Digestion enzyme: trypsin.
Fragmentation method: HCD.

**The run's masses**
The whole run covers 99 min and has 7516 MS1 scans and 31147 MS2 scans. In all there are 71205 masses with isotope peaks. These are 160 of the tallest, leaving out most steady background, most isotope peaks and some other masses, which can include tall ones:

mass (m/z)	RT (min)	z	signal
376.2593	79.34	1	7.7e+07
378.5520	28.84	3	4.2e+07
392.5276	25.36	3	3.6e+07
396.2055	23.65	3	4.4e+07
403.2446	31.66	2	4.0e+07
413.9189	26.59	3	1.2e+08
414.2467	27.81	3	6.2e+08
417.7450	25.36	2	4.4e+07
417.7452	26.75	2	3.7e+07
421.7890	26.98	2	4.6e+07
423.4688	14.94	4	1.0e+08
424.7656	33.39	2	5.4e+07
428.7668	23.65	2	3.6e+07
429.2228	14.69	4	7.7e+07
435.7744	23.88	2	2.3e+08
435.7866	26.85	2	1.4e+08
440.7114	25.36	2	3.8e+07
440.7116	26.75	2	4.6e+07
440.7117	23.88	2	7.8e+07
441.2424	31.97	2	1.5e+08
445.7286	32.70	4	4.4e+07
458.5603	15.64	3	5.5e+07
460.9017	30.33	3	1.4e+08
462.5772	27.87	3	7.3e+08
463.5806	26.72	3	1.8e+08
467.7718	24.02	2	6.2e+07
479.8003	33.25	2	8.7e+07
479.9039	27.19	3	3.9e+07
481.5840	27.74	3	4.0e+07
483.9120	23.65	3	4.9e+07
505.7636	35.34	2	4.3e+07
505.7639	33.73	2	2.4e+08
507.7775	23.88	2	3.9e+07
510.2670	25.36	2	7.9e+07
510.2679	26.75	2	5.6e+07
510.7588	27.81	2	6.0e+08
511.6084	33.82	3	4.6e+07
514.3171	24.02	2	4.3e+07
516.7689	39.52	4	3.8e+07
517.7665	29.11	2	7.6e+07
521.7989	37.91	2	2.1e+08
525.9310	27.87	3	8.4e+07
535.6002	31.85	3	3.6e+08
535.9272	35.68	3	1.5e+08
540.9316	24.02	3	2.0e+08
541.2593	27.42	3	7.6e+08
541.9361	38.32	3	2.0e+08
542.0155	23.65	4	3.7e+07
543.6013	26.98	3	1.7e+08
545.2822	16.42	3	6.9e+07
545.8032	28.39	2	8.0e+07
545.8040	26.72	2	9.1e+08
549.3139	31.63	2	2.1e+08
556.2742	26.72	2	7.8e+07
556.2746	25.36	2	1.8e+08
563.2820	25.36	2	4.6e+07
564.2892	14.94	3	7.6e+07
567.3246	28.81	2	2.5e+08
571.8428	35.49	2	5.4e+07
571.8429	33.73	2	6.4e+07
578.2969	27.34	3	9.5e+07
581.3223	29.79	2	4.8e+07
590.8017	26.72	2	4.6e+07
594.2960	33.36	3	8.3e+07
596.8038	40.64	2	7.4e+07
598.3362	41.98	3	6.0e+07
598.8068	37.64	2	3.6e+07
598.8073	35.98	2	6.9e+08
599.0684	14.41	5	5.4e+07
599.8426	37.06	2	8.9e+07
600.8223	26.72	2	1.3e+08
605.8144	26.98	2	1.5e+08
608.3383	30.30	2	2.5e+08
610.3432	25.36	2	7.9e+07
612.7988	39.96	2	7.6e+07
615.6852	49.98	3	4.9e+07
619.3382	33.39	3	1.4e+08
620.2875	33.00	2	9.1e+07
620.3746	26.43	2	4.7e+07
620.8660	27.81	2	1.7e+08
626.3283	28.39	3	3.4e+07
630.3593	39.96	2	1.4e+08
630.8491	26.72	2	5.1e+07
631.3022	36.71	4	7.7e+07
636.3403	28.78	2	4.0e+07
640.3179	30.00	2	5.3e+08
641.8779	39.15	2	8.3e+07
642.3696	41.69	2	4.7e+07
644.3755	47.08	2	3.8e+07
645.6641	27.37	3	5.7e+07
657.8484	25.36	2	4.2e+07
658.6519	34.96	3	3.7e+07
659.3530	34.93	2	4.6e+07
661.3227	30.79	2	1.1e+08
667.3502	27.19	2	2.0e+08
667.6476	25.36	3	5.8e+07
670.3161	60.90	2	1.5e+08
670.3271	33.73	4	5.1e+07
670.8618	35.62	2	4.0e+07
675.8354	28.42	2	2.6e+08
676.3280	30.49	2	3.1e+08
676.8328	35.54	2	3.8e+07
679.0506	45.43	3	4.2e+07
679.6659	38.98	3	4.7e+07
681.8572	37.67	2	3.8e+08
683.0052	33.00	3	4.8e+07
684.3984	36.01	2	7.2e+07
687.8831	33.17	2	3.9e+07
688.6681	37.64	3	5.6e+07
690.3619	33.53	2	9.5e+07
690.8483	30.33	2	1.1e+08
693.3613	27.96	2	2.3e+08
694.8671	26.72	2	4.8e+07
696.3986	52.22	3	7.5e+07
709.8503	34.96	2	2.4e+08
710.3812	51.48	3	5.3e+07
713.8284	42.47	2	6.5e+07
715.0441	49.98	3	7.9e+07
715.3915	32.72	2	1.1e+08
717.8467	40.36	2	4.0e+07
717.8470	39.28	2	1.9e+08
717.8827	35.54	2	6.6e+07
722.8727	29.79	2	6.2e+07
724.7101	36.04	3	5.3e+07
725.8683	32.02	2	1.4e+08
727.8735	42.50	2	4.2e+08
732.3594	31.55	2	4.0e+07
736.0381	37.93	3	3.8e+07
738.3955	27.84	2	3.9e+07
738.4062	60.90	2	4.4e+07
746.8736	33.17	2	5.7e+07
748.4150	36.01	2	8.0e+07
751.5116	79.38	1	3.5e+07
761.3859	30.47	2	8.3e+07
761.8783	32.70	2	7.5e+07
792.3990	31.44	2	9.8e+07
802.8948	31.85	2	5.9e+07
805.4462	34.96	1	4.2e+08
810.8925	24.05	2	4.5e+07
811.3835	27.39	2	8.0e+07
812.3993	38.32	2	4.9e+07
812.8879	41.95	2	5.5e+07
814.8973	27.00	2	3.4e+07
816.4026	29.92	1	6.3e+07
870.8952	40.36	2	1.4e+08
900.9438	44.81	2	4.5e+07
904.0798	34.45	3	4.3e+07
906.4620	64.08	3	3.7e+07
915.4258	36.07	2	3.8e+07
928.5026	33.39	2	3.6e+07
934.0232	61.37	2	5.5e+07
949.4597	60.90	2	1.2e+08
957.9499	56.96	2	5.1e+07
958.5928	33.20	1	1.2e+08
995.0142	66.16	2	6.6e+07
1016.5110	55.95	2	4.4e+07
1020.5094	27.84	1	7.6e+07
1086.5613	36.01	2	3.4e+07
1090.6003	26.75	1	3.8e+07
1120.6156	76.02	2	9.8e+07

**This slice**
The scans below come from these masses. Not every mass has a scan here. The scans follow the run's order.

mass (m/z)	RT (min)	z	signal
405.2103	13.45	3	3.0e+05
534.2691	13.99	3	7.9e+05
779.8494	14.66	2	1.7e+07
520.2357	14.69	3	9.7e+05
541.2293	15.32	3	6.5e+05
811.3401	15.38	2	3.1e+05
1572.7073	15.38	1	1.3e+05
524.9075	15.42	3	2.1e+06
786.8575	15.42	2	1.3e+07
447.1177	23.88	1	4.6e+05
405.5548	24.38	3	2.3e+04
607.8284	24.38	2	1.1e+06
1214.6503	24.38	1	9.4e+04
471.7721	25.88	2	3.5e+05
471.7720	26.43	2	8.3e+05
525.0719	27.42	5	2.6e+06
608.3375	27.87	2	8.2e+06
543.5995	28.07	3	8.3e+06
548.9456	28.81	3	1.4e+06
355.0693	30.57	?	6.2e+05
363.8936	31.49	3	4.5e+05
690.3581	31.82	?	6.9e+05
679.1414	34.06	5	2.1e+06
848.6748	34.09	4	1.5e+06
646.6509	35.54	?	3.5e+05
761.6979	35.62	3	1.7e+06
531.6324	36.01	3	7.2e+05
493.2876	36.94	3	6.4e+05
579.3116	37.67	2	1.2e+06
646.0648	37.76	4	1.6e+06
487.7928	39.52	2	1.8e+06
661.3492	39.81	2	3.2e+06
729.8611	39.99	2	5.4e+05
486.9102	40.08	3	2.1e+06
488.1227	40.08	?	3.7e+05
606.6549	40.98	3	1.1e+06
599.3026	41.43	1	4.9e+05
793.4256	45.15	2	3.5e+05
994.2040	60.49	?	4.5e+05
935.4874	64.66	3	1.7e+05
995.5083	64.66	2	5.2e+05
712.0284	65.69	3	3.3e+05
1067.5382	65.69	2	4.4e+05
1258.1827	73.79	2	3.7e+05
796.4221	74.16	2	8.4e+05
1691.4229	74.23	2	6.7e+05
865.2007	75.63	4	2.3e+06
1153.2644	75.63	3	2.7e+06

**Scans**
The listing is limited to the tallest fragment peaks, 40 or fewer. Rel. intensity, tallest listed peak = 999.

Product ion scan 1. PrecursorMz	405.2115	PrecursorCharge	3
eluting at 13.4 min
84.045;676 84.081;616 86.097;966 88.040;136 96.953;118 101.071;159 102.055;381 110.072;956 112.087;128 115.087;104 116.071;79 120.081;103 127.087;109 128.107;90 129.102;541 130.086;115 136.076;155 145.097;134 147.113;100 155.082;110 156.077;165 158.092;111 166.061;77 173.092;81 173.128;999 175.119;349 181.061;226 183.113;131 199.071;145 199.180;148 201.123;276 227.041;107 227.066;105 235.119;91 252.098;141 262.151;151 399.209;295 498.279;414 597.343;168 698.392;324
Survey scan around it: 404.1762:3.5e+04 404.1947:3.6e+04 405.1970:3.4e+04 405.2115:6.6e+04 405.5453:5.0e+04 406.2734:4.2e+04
Likeliest peptide: EDATVTVVHSR
Certainty: high
What each peak is:
84.045: E-H2O immonium
88.040: D immonium
102.055: a1
110.072: H immonium
112.087: R-NH3 immonium
158.092: y1-NH3
175.119: y1
227.066: b2-H2O
262.151: y2
399.209: y3
498.279: y4
597.343: y5
698.392: y6

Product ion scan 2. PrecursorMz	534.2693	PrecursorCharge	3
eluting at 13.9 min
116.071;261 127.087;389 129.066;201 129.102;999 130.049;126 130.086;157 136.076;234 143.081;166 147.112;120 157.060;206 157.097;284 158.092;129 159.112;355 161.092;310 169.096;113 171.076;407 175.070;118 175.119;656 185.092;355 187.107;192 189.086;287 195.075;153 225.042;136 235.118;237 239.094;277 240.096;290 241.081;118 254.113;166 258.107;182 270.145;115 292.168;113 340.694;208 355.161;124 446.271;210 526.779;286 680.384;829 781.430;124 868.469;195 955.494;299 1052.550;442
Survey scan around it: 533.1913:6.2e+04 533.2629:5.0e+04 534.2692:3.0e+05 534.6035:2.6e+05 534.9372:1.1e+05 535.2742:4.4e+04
Likeliest peptide: VSTSSSPSSTPHASLR
Certainty: high
What each peak is:
157.060: int(SS-H2O)
157.097: int(SP-CO)
158.092: y1-NH3
159.112: a2
161.092: int(ST-CO)
169.096: b2-H2O
171.076: int(ST-H2O)
175.070: int(SS)
175.119: y1
185.092: int(SP)
187.107: b2
189.086: int(ST)
235.118: int(PH)
270.145: b3-H2O
292.168: y5 2+
340.694: y6 2+
446.271: y4
526.779: y10 2+
680.384: y6
781.430: y7
868.469: y8
955.494: y9
1052.550: y10

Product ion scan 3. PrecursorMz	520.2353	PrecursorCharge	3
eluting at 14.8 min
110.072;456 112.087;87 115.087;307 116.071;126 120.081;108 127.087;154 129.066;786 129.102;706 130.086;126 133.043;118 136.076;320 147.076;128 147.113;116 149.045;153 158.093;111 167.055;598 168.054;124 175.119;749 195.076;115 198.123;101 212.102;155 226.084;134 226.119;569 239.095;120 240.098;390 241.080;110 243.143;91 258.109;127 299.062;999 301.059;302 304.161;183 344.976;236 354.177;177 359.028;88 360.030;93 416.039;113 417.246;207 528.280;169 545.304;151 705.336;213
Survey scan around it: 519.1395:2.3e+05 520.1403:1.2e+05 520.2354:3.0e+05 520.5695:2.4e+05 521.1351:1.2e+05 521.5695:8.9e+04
Likeliest peptide: EQPQQNEC(cam)QLER
Certainty: high
What each peak is:
112.087: R-NH3 immonium
133.043: C(cam) immonium
158.093: y1-NH3
175.119: y1
240.098: b2-H2O
241.080: b2-NH3
258.109: b2
304.161: y2
354.177: int(QPQ)
417.246: y3
528.280: y4-NH3
545.304: y4
705.336: y5

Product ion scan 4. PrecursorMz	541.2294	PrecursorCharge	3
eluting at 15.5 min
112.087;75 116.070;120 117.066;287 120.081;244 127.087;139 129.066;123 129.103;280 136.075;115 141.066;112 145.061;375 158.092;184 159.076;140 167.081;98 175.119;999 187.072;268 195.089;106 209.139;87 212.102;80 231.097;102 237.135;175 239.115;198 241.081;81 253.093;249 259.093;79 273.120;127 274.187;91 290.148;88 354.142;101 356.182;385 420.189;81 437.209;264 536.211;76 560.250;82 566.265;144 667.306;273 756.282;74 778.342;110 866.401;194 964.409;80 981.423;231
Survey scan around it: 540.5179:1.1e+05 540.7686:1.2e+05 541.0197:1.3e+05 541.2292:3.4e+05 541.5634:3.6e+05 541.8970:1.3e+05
Likeliest peptide: SGEETHDAQTEFDR
Certainty: high
What each peak is:
112.087: R-NH3 immonium
117.066: a2
120.081: F immonium
145.061: b2
158.092: y1-NH3
159.076: int(GE-CO)
175.119: y1
187.072: int(GE)
231.097: int(ET)
239.115: int(TH)
241.081: int(EE-H2O)
253.093: int(HD)
259.093: int(EE)
273.120: y2-NH3
290.148: y2
354.142: int(THD)
420.189: y3-NH3
437.209: y3
566.265: y4
667.306: y5
756.282: b7
778.342: y6-NH3
866.401: y7
964.409: y8-NH3
981.423: y8

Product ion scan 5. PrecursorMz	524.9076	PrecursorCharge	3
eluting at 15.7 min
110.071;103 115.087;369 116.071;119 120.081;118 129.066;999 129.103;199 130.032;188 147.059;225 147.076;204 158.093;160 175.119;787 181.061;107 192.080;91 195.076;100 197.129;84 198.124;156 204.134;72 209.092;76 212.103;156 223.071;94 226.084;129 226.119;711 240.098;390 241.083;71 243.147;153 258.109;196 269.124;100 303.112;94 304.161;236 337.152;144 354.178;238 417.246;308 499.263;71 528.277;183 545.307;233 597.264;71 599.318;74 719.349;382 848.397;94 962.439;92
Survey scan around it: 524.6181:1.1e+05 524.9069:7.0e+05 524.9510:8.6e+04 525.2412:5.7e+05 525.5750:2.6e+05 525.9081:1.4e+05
Relative to scan 3, the neutral mass is about 14.02 Da heavier. The peaks in common include that scan's b2, y1, y2, y3 and y4. Moved by the same mass: scan 3's y5 to 719.349.
Likeliest peptide: EQPQQNEC(pam)QLER
Certainty: fairly high
What each peak is:
158.093: y1-NH3
175.119: y1
240.098: b2-H2O
241.083: b2-NH3
258.109: b2
304.161: y2
337.152: b3-H2O
354.178: int(QPQ)
417.246: y3
528.277: y4-NH3
545.307: y4
597.264: int(PQQNE)
719.349: y5
848.397: y6
962.439: y7

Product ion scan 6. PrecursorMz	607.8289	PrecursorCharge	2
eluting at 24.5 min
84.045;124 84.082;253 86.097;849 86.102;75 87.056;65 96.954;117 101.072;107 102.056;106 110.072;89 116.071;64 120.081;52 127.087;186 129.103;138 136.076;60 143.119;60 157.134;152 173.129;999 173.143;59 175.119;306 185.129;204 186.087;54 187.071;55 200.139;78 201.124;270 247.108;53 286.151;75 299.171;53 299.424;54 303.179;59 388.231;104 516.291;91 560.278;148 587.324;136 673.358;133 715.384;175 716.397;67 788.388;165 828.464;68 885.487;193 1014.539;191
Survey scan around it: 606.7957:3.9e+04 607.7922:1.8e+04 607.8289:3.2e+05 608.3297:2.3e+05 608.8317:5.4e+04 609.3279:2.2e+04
Likeliest peptide: SLEGLQANVQR
Certainty: high
What each peak is:
84.045: E-H2O immonium
86.097: L/I immonium
87.056: N immonium
101.072: Q immonium
102.056: E immonium
173.129: a2
175.119: y1
186.087: int(AN)
187.071: int(EG)
201.124: b2
286.151: y2-NH3
299.171: int(GLQ)
303.179: y2
516.291: y4
587.324: y5
715.384: y6
828.464: y7
885.487: y8
1014.539: y9

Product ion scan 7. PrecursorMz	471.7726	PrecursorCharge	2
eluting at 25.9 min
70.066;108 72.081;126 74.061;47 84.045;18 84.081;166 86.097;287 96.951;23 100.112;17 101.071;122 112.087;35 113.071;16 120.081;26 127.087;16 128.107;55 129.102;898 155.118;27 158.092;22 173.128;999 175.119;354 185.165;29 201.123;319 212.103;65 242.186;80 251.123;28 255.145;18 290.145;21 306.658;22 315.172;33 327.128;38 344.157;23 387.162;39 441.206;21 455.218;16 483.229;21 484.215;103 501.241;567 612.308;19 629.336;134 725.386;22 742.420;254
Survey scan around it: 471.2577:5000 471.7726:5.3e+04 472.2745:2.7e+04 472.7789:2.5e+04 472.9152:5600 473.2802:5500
Likeliest peptide: TVLKPNDR
Certainty: high
What each peak is:
70.066: P immonium
72.081: V immonium
74.061: a1
84.081: K-NH3 immonium
86.097: L/I immonium
112.087: R-NH3 immonium
158.092: y1-NH3
173.128: a2
175.119: y1
201.123: b2
212.103: int(PN)
242.186: int(LK)
251.123: y4 2+
290.145: y2
306.658: y5-NH3 2+
315.172: y5 2+
327.128: int(PND)
387.162: y3-NH3
483.229: y4-H2O
484.215: y4-NH3
501.241: y4
612.308: y5-NH3
629.336: y5
742.420: y6

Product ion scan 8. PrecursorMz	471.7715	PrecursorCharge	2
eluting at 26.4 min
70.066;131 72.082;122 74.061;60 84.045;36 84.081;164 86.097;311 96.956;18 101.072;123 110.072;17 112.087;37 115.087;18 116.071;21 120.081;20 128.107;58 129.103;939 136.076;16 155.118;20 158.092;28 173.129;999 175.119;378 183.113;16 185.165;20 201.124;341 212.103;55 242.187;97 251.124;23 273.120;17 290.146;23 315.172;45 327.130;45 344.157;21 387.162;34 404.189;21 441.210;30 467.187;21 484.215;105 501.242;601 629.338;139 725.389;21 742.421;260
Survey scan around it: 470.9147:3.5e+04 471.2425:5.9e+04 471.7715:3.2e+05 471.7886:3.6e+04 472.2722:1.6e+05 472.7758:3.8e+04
Same precursor as scan 7. Recurring here: that scan's b2, y1, y2, y4, y4 2+, y5, y5 2+ and y6.
Likeliest peptide: TVLKPNDR
Certainty: high
What each peak is:
70.066: P immonium
72.082: V immonium
74.061: a1
84.081: K-NH3 immonium
86.097: L/I immonium
112.087: R-NH3 immonium
158.092: y1-NH3
173.129: a2
175.119: y1
183.113: b2-H2O
201.124: b2
212.103: int(PN)
242.187: int(LK)
251.124: y4 2+
273.120: y2-NH3
290.146: y2
315.172: y5 2+
327.130: int(PND)
387.162: y3-NH3
404.189: y3
484.215: y4-NH3
501.242: y4
629.338: y5
725.389: y6-NH3
742.421: y6

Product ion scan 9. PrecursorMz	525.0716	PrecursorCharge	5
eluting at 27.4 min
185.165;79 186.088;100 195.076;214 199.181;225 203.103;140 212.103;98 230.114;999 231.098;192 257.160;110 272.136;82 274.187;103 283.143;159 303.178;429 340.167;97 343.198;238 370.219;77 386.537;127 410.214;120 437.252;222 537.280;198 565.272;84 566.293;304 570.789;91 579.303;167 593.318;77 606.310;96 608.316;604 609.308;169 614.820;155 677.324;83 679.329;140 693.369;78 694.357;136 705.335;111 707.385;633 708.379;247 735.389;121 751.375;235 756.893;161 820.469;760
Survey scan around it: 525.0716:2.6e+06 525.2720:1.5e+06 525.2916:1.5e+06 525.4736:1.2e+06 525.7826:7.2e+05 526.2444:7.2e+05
Likeliest peptide: RVNHGDLK(carb)HGAIGGGIGSTGQEYVR
Certainty: very low
What each peak is:
257.160: y2-NH3
274.187: y2
340.167: b6 2+
370.219: b3
386.537: b10 3+
410.214: b11 3+
437.252: y3
537.280: int(DLK(carb)H)
566.293: y4
570.789: b10-NH3 2+
579.303: b10 2+
606.310: b11-NH3 2+
614.820: b11 2+
677.324: y5-NH3
679.329: b6
694.357: y5
751.375: y6
756.893: b15 2+

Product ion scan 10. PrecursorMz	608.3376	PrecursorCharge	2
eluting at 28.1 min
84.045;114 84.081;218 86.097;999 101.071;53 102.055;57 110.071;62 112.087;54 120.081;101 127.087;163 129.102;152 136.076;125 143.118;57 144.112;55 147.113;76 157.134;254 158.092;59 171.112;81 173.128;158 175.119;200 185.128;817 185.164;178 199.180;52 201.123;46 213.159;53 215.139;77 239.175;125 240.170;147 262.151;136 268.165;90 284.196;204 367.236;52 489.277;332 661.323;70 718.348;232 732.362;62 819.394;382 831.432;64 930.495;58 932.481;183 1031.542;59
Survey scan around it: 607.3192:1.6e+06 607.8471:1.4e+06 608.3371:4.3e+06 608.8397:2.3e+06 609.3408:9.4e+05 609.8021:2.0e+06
Likeliest peptide: IAVITGGDSGIGR
Certainty: high
What each peak is:
86.097: L/I immonium
112.087: R-NH3 immonium
143.118: int(AV-CO)
157.134: a2
158.092: y1-NH3
171.112: int(AV)
175.119: y1
185.128: b2
185.164: int(VI-CO)
213.159: int(VI)
215.139: int(IT)
284.196: b3
489.277: y5
661.323: y7
718.348: y8
819.394: y9
932.481: y10
1031.542: y11

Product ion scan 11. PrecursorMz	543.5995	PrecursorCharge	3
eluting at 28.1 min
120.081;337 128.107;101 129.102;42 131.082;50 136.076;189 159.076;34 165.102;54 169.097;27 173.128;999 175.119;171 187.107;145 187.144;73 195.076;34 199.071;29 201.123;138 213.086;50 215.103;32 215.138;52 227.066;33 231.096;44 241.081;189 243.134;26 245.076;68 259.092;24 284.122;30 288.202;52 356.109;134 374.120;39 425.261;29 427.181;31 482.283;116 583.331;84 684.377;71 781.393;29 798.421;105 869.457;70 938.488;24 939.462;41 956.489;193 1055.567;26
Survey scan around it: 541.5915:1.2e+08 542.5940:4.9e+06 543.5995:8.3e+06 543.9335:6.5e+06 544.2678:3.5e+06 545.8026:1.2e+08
Likeliest peptide: SIEEDVSANTTGHLR
Certainty: high
What each peak is:
131.082: int(SA-CO)
159.076: int(SA)
169.097: int(VS-H2O)
173.128: a2
175.119: y1
187.107: int(VS)
201.123: b2
215.103: int(DV)
215.138: int(IE-CO)
227.066: int(ED-H2O)
231.096: int(EE-CO)
241.081: int(EE-H2O)
243.134: int(IE)
245.076: int(ED)
259.092: int(EE)
288.202: y2
356.109: int(EED-H2O)
374.120: int(EED)
425.261: y3
482.283: y4
583.331: y5
684.377: y6
781.393: y7-NH3
798.421: y7
869.457: y8
939.462: y9-NH3
956.489: y9
1055.567: y10

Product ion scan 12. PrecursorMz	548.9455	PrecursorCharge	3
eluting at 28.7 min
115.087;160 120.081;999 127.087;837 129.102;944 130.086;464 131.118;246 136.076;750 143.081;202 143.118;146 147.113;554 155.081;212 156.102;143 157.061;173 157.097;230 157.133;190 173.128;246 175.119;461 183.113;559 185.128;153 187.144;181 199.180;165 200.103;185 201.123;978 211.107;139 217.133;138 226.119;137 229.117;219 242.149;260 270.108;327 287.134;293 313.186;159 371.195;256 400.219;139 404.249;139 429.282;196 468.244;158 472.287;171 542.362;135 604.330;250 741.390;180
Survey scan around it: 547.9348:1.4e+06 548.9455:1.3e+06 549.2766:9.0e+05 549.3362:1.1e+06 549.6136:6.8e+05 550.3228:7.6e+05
Likeliest peptide: EVLQAAEYHAESGLK
Certainty: fairly high
What each peak is:
129.102: y1-H2O
130.086: y1-NH3
136.076: Y immonium
147.113: y1
201.123: a2
211.107: b2-H2O
229.117: b2
313.186: int(LQA)
371.195: y7 2+
404.249: y4
604.330: y6

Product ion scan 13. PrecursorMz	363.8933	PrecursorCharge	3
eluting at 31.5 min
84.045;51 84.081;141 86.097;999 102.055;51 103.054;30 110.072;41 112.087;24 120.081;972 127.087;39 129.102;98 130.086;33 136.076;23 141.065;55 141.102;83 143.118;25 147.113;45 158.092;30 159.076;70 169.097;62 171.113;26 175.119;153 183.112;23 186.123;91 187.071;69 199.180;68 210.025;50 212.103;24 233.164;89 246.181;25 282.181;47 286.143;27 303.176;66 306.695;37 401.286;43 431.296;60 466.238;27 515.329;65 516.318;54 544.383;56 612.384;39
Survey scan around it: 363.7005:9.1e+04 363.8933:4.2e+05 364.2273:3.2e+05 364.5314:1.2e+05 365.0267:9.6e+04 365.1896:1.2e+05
Likeliest peptide: FLGEVLK(cam)VK
Certainty: low
What each peak is:
84.045: E-H2O immonium
84.081: K-NH3 immonium
86.097: L/I immonium
102.055: E immonium
120.081: F immonium
129.102: y1-H2O
130.086: y1-NH3
143.118: int(LG-CO)
147.113: y1
159.076: int(GE-CO)
171.113: int(LG)
187.071: int(GE)
233.164: a2
246.181: y2
431.296: y3
544.383: y4

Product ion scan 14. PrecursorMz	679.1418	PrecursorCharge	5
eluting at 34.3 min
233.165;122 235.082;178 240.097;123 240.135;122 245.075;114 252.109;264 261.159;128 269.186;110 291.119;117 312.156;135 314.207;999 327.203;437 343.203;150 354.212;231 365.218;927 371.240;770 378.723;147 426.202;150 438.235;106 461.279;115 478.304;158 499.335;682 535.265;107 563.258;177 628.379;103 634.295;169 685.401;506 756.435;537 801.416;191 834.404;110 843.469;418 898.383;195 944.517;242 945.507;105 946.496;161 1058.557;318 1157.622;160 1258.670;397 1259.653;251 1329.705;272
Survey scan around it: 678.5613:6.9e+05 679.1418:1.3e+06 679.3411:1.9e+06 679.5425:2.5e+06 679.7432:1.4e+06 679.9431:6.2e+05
Likeliest peptide: NVIIWGNHSSTQYPDVNHATVNTSAGEKPVR
Certainty: fairly high
What each peak is:
252.109: int(NH)
312.156: int(PDV)
327.203: b3
343.203: y6 2+
354.212: y3-NH3
371.240: y3
378.723: y7 2+
426.202: int(PDVN)
499.335: y4
563.258: int(PDVNH)
628.379: y5
634.295: int(PDVNHA)
685.401: y6
756.435: y7
843.469: y8
944.517: y9
946.496: y18 2+
1058.557: y10
1157.622: y11
1258.670: y12
1329.705: y13

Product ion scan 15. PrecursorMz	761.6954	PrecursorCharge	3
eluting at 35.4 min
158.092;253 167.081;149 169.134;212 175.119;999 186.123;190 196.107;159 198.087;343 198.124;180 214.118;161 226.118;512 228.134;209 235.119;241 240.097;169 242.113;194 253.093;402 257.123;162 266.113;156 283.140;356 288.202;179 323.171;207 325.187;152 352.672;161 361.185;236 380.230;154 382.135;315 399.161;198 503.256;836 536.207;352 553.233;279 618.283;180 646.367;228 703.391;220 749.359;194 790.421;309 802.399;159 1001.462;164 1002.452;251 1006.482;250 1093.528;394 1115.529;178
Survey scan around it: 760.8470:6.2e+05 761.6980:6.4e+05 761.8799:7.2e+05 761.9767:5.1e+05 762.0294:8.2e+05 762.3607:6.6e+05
Likeliest peptide: unknown

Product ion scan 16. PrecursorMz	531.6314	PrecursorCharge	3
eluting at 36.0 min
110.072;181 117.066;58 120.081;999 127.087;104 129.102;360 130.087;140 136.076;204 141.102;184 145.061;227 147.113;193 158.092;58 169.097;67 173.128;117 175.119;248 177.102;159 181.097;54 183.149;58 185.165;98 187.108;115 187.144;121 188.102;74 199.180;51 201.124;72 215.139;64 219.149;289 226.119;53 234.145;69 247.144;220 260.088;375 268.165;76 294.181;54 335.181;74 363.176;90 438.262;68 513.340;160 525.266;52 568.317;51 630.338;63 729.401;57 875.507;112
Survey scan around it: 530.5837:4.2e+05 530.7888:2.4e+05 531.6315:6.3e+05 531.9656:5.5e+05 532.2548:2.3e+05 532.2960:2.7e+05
Likeliest peptide: SGDVFVIPAGHPVAVK
Certainty: fairly high
What each peak is:
110.072: H immonium
117.066: a2
120.081: F immonium
129.102: y1-H2O
130.087: y1-NH3
141.102: int(PA-CO)
145.061: b2
147.113: y1
169.097: int(PA)
219.149: int(VF-CO)
226.119: int(PAG)
247.144: int(VF)
260.088: b3
268.165: int(PVA)
363.176: int(PAGH)
438.262: y9 2+
513.340: y5
875.507: y9

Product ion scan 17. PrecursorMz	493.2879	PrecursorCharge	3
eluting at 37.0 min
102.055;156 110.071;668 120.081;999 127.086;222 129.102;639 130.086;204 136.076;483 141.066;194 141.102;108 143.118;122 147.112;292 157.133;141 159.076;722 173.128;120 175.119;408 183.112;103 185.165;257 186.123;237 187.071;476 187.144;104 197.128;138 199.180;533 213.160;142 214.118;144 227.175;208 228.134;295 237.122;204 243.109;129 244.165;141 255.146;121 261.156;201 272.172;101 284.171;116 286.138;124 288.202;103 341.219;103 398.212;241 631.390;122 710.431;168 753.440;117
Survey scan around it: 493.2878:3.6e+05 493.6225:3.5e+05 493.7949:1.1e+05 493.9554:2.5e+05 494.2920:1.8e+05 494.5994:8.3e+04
Likeliest peptide: DAVLINVAIK(carb)HGGK
Certainty: very low
What each peak is:
110.071: H immonium
129.102: y1-H2O
130.086: y1-NH3
147.112: y1
159.076: a2
186.123: y2-H2O
187.071: b2
261.156: y3
286.138: b3
341.219: int(LIN)
398.212: y4
753.440: y7

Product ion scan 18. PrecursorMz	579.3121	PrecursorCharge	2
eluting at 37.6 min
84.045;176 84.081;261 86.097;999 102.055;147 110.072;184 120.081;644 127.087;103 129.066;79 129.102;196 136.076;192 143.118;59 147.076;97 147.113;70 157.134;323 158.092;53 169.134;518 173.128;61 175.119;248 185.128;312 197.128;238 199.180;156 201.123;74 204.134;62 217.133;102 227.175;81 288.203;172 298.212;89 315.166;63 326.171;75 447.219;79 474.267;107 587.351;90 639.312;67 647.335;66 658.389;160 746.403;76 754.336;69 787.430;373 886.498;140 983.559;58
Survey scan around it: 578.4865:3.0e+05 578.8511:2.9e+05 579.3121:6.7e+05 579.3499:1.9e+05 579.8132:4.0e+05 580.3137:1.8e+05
Likeliest peptide: SSPVEALGELR
Certainty: high
What each peak is:
84.045: E-H2O immonium
86.097: L/I immonium
102.055: E immonium
147.076: a2
158.092: y1-NH3
175.119: y1
288.203: y2
326.171: int(PVE)
474.267: y4
587.351: y5
658.389: y6
787.430: y7
886.498: y8
983.559: y9

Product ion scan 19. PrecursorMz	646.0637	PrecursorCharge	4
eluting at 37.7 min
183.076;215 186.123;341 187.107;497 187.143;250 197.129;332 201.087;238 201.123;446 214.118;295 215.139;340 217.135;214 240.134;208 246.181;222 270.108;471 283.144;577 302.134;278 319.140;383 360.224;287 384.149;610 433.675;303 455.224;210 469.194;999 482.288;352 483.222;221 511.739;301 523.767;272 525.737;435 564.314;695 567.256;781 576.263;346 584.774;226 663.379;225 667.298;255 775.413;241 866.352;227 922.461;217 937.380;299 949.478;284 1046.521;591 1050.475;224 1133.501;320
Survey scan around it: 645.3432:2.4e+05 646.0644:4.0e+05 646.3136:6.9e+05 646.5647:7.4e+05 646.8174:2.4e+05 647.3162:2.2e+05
Likeliest peptide: no reliable match

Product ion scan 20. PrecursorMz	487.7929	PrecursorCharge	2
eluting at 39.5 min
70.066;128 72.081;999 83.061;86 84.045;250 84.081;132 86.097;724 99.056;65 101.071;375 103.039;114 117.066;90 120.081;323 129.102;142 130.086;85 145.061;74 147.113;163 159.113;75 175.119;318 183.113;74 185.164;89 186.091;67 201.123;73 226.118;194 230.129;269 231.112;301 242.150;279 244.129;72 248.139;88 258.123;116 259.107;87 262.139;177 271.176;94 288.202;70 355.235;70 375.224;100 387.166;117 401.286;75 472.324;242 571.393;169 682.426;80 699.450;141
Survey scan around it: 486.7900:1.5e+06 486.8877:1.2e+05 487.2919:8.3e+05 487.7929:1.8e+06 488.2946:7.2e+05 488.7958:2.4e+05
Likeliest peptide: QFQVALLR
Certainty: high
What each peak is:
72.081: V immonium
84.045: Q-NH3 immonium
86.097: L/I immonium
101.071: a1
120.081: F immonium
175.119: y1
248.139: a2
258.123: b2-H2O
259.107: b2-NH3
271.176: y2-NH3
288.202: y2
387.166: b3-NH3
401.286: y3
472.324: y4
571.393: y5
682.426: y6-NH3
699.450: y6

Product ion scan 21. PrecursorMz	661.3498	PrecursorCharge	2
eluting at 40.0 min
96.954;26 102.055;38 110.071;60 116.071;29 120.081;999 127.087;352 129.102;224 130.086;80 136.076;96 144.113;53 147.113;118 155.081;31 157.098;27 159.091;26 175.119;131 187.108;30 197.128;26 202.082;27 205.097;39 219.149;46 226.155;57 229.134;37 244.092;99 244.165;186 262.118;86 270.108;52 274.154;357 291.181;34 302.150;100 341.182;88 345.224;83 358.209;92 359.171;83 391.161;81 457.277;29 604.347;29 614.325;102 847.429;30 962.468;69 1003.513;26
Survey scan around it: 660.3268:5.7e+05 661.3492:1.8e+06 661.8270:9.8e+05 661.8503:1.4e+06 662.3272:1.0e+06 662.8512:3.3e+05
Likeliest peptide: K(carb)FGVNEFVNPK
Certainty: medium
Lower-ranked matches: (carb)-KFGVNEFVNPK (very low)
The doubt is over which residue is modified.
What each peak is for the leading candidate:
102.055: E immonium
120.081: F immonium
129.102: y1-H2O
130.086: y1-NH3
144.113: a1
147.113: y1
157.098: int(GV)
205.097: int(FG)
226.155: y2-H2O
244.092: int(NE)
244.165: y2
291.181: a2
302.150: b2-NH3
341.182: y3-NH3
358.209: y3
359.171: b3-NH3
391.161: int(NEF)
457.277: y4
604.347: y5
847.429: y7
1003.513: y9

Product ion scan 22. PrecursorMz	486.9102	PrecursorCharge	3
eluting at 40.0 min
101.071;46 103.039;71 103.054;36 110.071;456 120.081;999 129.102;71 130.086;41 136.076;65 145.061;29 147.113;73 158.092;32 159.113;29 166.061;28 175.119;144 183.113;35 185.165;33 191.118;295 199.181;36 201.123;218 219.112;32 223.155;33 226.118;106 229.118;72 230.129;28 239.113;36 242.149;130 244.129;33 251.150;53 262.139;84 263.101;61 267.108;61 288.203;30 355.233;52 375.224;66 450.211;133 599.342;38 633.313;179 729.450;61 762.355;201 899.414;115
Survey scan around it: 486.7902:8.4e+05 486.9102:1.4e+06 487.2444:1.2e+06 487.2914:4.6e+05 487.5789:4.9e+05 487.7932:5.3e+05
Likeliest peptide: AFDLLHEGQC(cam)LR
Certainty: high
What each peak is:
101.071: Q immonium
110.071: H immonium
120.081: F immonium
158.092: y1-NH3
175.119: y1
191.118: a2
201.123: int(DL-CO)
219.112: b2
223.155: int(LH-CO)
229.118: int(DL)
239.113: int(HE-CO)
251.150: int(LH)
263.101: int(FD)
267.108: int(HE)
288.203: y2
450.211: y7 2+
633.313: y5
762.355: y6
899.414: y7

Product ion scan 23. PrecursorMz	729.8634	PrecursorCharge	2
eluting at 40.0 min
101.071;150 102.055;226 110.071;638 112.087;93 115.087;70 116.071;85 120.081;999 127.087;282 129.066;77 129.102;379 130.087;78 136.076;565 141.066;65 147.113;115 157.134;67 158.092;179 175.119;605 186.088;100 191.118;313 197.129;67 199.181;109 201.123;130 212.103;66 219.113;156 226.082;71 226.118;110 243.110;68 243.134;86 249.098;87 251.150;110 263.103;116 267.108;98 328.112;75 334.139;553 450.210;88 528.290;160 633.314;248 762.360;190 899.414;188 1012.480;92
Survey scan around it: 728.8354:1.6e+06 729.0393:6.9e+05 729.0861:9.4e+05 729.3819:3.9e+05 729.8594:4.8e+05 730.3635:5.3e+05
The same neutral mass as scan 22, at another charge and at about the same time. The peaks in common include that scan's b2, y1, y5, y6, y7 and y7 2+.
Likeliest peptide: AFDLLHEGQC(cam)LR
Certainty: high
What each peak is:
101.071: Q immonium
102.055: E immonium
110.071: H immonium
112.087: R-NH3 immonium
120.081: F immonium
158.092: y1-NH3
175.119: y1
186.088: int(GQ)
191.118: a2
219.113: b2
249.098: int(HE-H2O)
251.150: int(LH)
263.103: int(FD)
267.108: int(HE)
334.139: b3
450.210: y7 2+
633.314: y5
762.360: y6
899.414: y7

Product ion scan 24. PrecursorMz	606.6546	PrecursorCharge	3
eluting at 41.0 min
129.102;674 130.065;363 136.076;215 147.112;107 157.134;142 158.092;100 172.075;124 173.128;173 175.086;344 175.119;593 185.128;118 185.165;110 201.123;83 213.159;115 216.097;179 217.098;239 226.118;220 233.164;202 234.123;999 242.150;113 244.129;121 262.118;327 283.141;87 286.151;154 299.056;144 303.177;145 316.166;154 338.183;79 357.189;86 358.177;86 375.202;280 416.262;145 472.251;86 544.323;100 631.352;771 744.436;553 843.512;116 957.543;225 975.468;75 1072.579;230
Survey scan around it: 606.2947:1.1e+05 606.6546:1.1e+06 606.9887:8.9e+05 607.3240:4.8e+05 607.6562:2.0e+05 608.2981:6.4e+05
Likeliest peptide: NFLAGDKDNVISQIQR
Certainty: high
What each peak is:
157.134: int(LA-CO)
158.092: y1-NH3
173.128: int(IS-CO)
175.119: y1
185.128: int(LA)
185.165: int(VI-CO)
201.123: int(IS)
213.159: int(VI)
216.097: int(SQ)
234.123: a2
242.150: int(QI)
244.129: int(DK)
262.118: b2
286.151: y2-NH3
303.177: y2
357.189: b3-H2O
358.177: b3-NH3
375.202: b3
416.262: y3
544.323: y4
631.352: y5
744.436: y6
843.512: y7
957.543: y8
1072.579: y9

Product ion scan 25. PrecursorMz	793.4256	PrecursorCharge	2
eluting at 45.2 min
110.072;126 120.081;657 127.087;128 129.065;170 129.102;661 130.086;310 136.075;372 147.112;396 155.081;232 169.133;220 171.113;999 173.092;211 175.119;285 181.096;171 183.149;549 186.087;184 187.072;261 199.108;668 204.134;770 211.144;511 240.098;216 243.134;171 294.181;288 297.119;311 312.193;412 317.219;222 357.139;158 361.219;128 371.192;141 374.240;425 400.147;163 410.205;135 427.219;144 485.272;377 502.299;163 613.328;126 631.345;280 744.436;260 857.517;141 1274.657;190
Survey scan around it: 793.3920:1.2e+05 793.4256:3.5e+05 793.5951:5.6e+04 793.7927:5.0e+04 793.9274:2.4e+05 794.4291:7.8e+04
Likeliest peptide: TPLTDNSIIEQGLGK
Certainty: high
What each peak is:
129.102: y1-H2O
130.086: y1-NH3
147.112: y1
171.113: a2
181.096: b2-H2O
183.149: int(PL-CO)
186.087: int(QG)
199.108: b2
204.134: y2
211.144: int(PL)
243.134: int(IE)
294.181: b3-H2O
312.193: b3
317.219: y3
371.192: int(IEQ)
374.240: y4
427.219: int(PLTD)
485.272: y5-NH3
502.299: y5
613.328: y6-H2O
631.345: y6
744.436: y7
857.517: y8
1274.657: y12

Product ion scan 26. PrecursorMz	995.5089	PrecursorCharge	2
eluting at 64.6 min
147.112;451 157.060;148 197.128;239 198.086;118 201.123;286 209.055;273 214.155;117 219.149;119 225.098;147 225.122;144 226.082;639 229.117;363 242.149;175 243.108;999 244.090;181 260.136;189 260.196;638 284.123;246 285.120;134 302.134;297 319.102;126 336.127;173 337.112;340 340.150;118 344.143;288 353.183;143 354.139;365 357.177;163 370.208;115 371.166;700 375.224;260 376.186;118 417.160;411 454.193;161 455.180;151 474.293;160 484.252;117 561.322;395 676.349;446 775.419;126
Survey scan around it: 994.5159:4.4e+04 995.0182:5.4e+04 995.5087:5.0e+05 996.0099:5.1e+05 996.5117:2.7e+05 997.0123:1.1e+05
Likeliest peptide: NQQLQDLDLFVN(deam)SVDLK
Certainty: low
Lower-ranked matches: NQQLQDLDIFVN(deam)SVDIK (low)
These differ only by I and L, which have the same mass.
What each peak is for the leading candidate:
147.112: y1
201.123: int(DL-CO)
214.155: int(QL-CO)
225.098: b2-H2O
226.082: b2-NH3
229.117: int(DL)
242.149: int(QL)
243.108: b2
244.090: int(QD)
260.196: y2
284.123: int(VN(deam)S-H2O)
302.134: int(VN(deam)S)
344.143: int(DLD)
354.139: b3-NH3
357.177: int(LQD)
370.208: int(QQL)
371.166: b3
375.224: y3
376.186: int(DLF)
417.160: int(N(deam)SVD)
474.293: y4
484.252: b4
561.322: y5
676.349: y6
775.419: y7

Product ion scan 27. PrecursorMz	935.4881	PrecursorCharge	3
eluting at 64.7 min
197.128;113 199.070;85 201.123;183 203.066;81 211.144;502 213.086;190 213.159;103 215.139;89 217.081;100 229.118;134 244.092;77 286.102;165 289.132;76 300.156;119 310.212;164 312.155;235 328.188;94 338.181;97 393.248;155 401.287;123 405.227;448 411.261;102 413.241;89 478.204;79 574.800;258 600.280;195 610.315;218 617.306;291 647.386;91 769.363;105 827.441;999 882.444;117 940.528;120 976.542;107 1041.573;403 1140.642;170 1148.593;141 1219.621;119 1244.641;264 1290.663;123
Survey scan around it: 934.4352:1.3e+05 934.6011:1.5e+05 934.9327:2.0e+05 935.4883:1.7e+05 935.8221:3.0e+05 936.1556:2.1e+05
Likeliest peptide: PLVTVHSLEGDAATDSAVTLPIPDVMR
Certainty: high
What each peak is:
197.128: int(TL-H2O)
199.070: int(TD-H2O)
201.123: int(VT)
203.066: int(DS)
211.144: b2
213.086: int(PD)
213.159: int(LV)
215.139: int(TL)
217.081: int(TD)
244.092: int(GDA)
289.132: y2-NH3
300.156: int(LEG)
310.212: b3
312.155: int(PDV)
338.181: int(TVH)
393.248: b4-H2O
405.227: y3
411.261: b4
574.800: b11 2+
600.280: y5-NH3
610.315: b12 2+
617.306: y5
647.386: b6
827.441: y7
882.444: b18 2+
940.528: y8
976.542: b9
1041.573: y9
1140.642: y10
1148.593: b11
1219.621: b12
1290.663: b13

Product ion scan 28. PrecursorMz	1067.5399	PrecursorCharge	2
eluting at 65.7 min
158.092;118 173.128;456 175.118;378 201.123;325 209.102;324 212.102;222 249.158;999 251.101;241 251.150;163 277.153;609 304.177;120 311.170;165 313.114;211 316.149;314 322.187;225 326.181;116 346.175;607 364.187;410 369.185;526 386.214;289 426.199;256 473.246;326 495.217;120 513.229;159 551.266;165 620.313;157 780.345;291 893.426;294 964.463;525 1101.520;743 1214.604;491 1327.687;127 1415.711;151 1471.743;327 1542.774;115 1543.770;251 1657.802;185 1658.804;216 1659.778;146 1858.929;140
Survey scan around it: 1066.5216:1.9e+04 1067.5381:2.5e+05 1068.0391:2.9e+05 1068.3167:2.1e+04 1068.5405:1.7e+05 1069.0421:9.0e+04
Likeliest peptide: LYSLDAGSIIHALC(cam)FSPNR
Certainty: high
What each peak is:
158.092: y1-NH3
173.128: int(SL-CO)
175.118: y1
201.123: int(SL)
209.102: int(HA)
212.102: int(PN)
249.158: a2
251.101: int(YS)
251.150: int(IH)
277.153: b2
316.149: int(SLD)
322.187: int(IHA)
346.175: b3-H2O
364.187: b3
369.185: y3-NH3
386.214: y3
473.246: y4
551.266: y9 2+
620.313: y5
780.345: y6
893.426: y7
964.463: y8
1101.520: y9
1214.604: y10
1327.687: y11
1471.743: y13
1542.774: y14
1657.802: y15
1658.804: y15 13C

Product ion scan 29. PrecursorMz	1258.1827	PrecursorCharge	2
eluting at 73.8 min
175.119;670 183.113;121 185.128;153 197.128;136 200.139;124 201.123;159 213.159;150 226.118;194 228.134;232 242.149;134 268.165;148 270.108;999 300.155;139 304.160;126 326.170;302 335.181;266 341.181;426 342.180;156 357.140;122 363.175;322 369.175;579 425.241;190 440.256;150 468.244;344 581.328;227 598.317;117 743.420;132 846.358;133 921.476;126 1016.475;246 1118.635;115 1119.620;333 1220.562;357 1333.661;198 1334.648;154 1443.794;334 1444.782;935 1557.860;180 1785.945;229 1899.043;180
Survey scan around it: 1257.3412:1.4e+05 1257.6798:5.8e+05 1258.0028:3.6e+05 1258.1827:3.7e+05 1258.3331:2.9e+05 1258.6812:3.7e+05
Likeliest peptide: LAGTSSVINDLPLDVVAATFNLER
Certainty: fairly high
What each peak is:
175.119: y1
185.128: b2
242.149: b3
304.160: y2
326.170: int(DLP)
425.241: int(PLDV)
598.317: b7-H2O
921.476: y8
1119.620: y10
1444.782: y13
1557.860: y14

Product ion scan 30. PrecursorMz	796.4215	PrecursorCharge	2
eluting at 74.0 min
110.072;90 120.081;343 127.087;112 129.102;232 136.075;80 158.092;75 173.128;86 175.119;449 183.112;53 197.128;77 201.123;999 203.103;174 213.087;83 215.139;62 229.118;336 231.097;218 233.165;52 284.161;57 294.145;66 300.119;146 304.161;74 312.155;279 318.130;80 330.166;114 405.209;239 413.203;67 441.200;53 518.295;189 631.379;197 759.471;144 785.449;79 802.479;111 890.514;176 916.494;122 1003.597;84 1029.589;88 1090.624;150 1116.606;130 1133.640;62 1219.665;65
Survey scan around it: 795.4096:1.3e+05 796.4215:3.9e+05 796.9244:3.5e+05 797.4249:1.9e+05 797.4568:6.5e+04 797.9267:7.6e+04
Likeliest peptide: not identified

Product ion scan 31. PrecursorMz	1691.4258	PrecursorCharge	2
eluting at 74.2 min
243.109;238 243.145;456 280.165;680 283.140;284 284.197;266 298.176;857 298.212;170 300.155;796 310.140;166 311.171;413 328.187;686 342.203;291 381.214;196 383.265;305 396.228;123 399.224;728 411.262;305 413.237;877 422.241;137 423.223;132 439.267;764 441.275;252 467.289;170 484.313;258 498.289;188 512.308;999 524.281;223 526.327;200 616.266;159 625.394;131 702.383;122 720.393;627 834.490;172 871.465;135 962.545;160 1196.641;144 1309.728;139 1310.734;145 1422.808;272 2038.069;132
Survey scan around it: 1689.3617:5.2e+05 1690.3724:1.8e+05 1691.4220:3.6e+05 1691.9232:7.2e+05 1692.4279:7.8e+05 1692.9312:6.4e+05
Likeliest peptide: VLDLAIPVNKPGQLQSFLLSGTQNQPSLLSGF
Certainty: low
What each peak is:
280.165: int(PSL-H2O)
283.140: int(PGQ)
298.176: int(PSL)
298.212: int(LAI)
300.155: int(DLA)
310.140: y3
311.171: int(PVN)
328.187: b3
342.203: int(LDL)
411.262: int(PSLL)
413.237: int(LDLA)
423.223: y4
439.267: int(PVNK)
441.275: b4
484.313: a5
498.289: int(PSLLS)
512.308: b5
524.281: int(PGQLQ)
625.394: b6
702.383: y7-H2O
720.393: y7

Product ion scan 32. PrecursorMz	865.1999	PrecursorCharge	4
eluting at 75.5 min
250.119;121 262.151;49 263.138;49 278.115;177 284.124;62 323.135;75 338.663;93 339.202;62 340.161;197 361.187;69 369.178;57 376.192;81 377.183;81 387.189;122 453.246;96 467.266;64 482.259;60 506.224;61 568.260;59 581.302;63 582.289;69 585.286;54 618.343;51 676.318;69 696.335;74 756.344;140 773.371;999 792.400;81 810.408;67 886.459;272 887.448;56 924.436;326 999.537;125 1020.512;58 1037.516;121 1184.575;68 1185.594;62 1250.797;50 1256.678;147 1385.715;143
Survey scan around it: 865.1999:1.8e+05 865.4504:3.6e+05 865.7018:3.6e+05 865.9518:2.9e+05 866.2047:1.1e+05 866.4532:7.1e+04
Likeliest peptide: ENSQLQDLDIFVNSVEIKEGSLLLPHYNSR
Certainty: fairly high
What each peak is:
250.119: int(YN-CO)
262.151: y2
278.115: int(YN)
338.663: y5 2+
361.187: int(FVN)
376.192: y3
387.189: y6 2+
676.318: y5
756.344: y6-NH3
773.371: y6
886.459: y7
999.537: y8
1256.678: y11
1385.715: y12

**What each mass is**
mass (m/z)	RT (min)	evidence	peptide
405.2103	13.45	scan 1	EDATVTVVHSR
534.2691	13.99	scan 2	VSTSSSPSSTPHASLR
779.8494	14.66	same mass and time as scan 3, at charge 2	EQPQQNEC(cam)QLER
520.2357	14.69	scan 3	EQPQQNEC(cam)QLER
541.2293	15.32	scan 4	SGEETHDAQTEFDR
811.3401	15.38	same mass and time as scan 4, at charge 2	SGEETHDAQTEFDR
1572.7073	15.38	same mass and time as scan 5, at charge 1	EQPQQNEC(pam)QLER
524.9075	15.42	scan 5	EQPQQNEC(pam)QLER
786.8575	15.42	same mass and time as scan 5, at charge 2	EQPQQNEC(pam)QLER
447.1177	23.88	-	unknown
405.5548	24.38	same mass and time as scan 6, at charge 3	SLEGLQANVQR
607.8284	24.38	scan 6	SLEGLQANVQR
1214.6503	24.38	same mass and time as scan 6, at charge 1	SLEGLQANVQR
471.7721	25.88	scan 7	TVLKPNDR
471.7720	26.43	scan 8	TVLKPNDR
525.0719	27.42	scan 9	RVNHGDLK(carb)HGAIGGGIGSTGQEYVR (only a guess)
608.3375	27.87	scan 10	IAVITGGDSGIGR
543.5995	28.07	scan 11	SIEEDVSANTTGHLR
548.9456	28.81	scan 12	EVLQAAEYHAESGLK
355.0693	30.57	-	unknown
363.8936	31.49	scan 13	FLGEVLK(cam)VK (uncertain)
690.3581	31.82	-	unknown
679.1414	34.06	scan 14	NVIIWGNHSSTQYPDVNHATVNTSAGEKPVR
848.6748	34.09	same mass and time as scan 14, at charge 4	NVIIWGNHSSTQYPDVNHATVNTSAGEKPVR
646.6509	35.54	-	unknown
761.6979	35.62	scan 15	unknown
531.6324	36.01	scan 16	SGDVFVIPAGHPVAVK
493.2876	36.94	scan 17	DAVLINVAIK(carb)HGGK (only a guess)
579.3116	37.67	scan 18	SSPVEALGELR
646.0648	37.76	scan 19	unknown
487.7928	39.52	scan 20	QFQVALLR
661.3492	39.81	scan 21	K(carb)FGVNEFVNPK (site uncertain)
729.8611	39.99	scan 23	AFDLLHEGQC(cam)LR
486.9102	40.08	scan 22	AFDLLHEGQC(cam)LR
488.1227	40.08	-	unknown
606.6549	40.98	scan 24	NFLAGDKDNVISQIQR
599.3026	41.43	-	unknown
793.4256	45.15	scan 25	TPLTDNSIIEQGLGK
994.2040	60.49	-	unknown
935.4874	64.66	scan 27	PLVTVHSLEGDAATDSAVTLPIPDVMR
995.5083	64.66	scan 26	NQQLQDLDLFVN(deam)SVDLK (I or L uncertain)
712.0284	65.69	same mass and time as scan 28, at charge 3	LYSLDAGSIIHALC(cam)FSPNR
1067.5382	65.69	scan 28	LYSLDAGSIIHALC(cam)FSPNR
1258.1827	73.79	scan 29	LAGTSSVINDLPLDVVAATFNLER
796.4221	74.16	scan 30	unknown
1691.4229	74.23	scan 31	VLDLAIPVNKPGQLQSFLLSGTQNQPSLLSGF (uncertain)
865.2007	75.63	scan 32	ENSQLQDLDIFVNSVEIKEGSLLLPHYNSR
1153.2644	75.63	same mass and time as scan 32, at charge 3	ENSQLQDLDIFVNSVEIKEGSLLLPHYNSR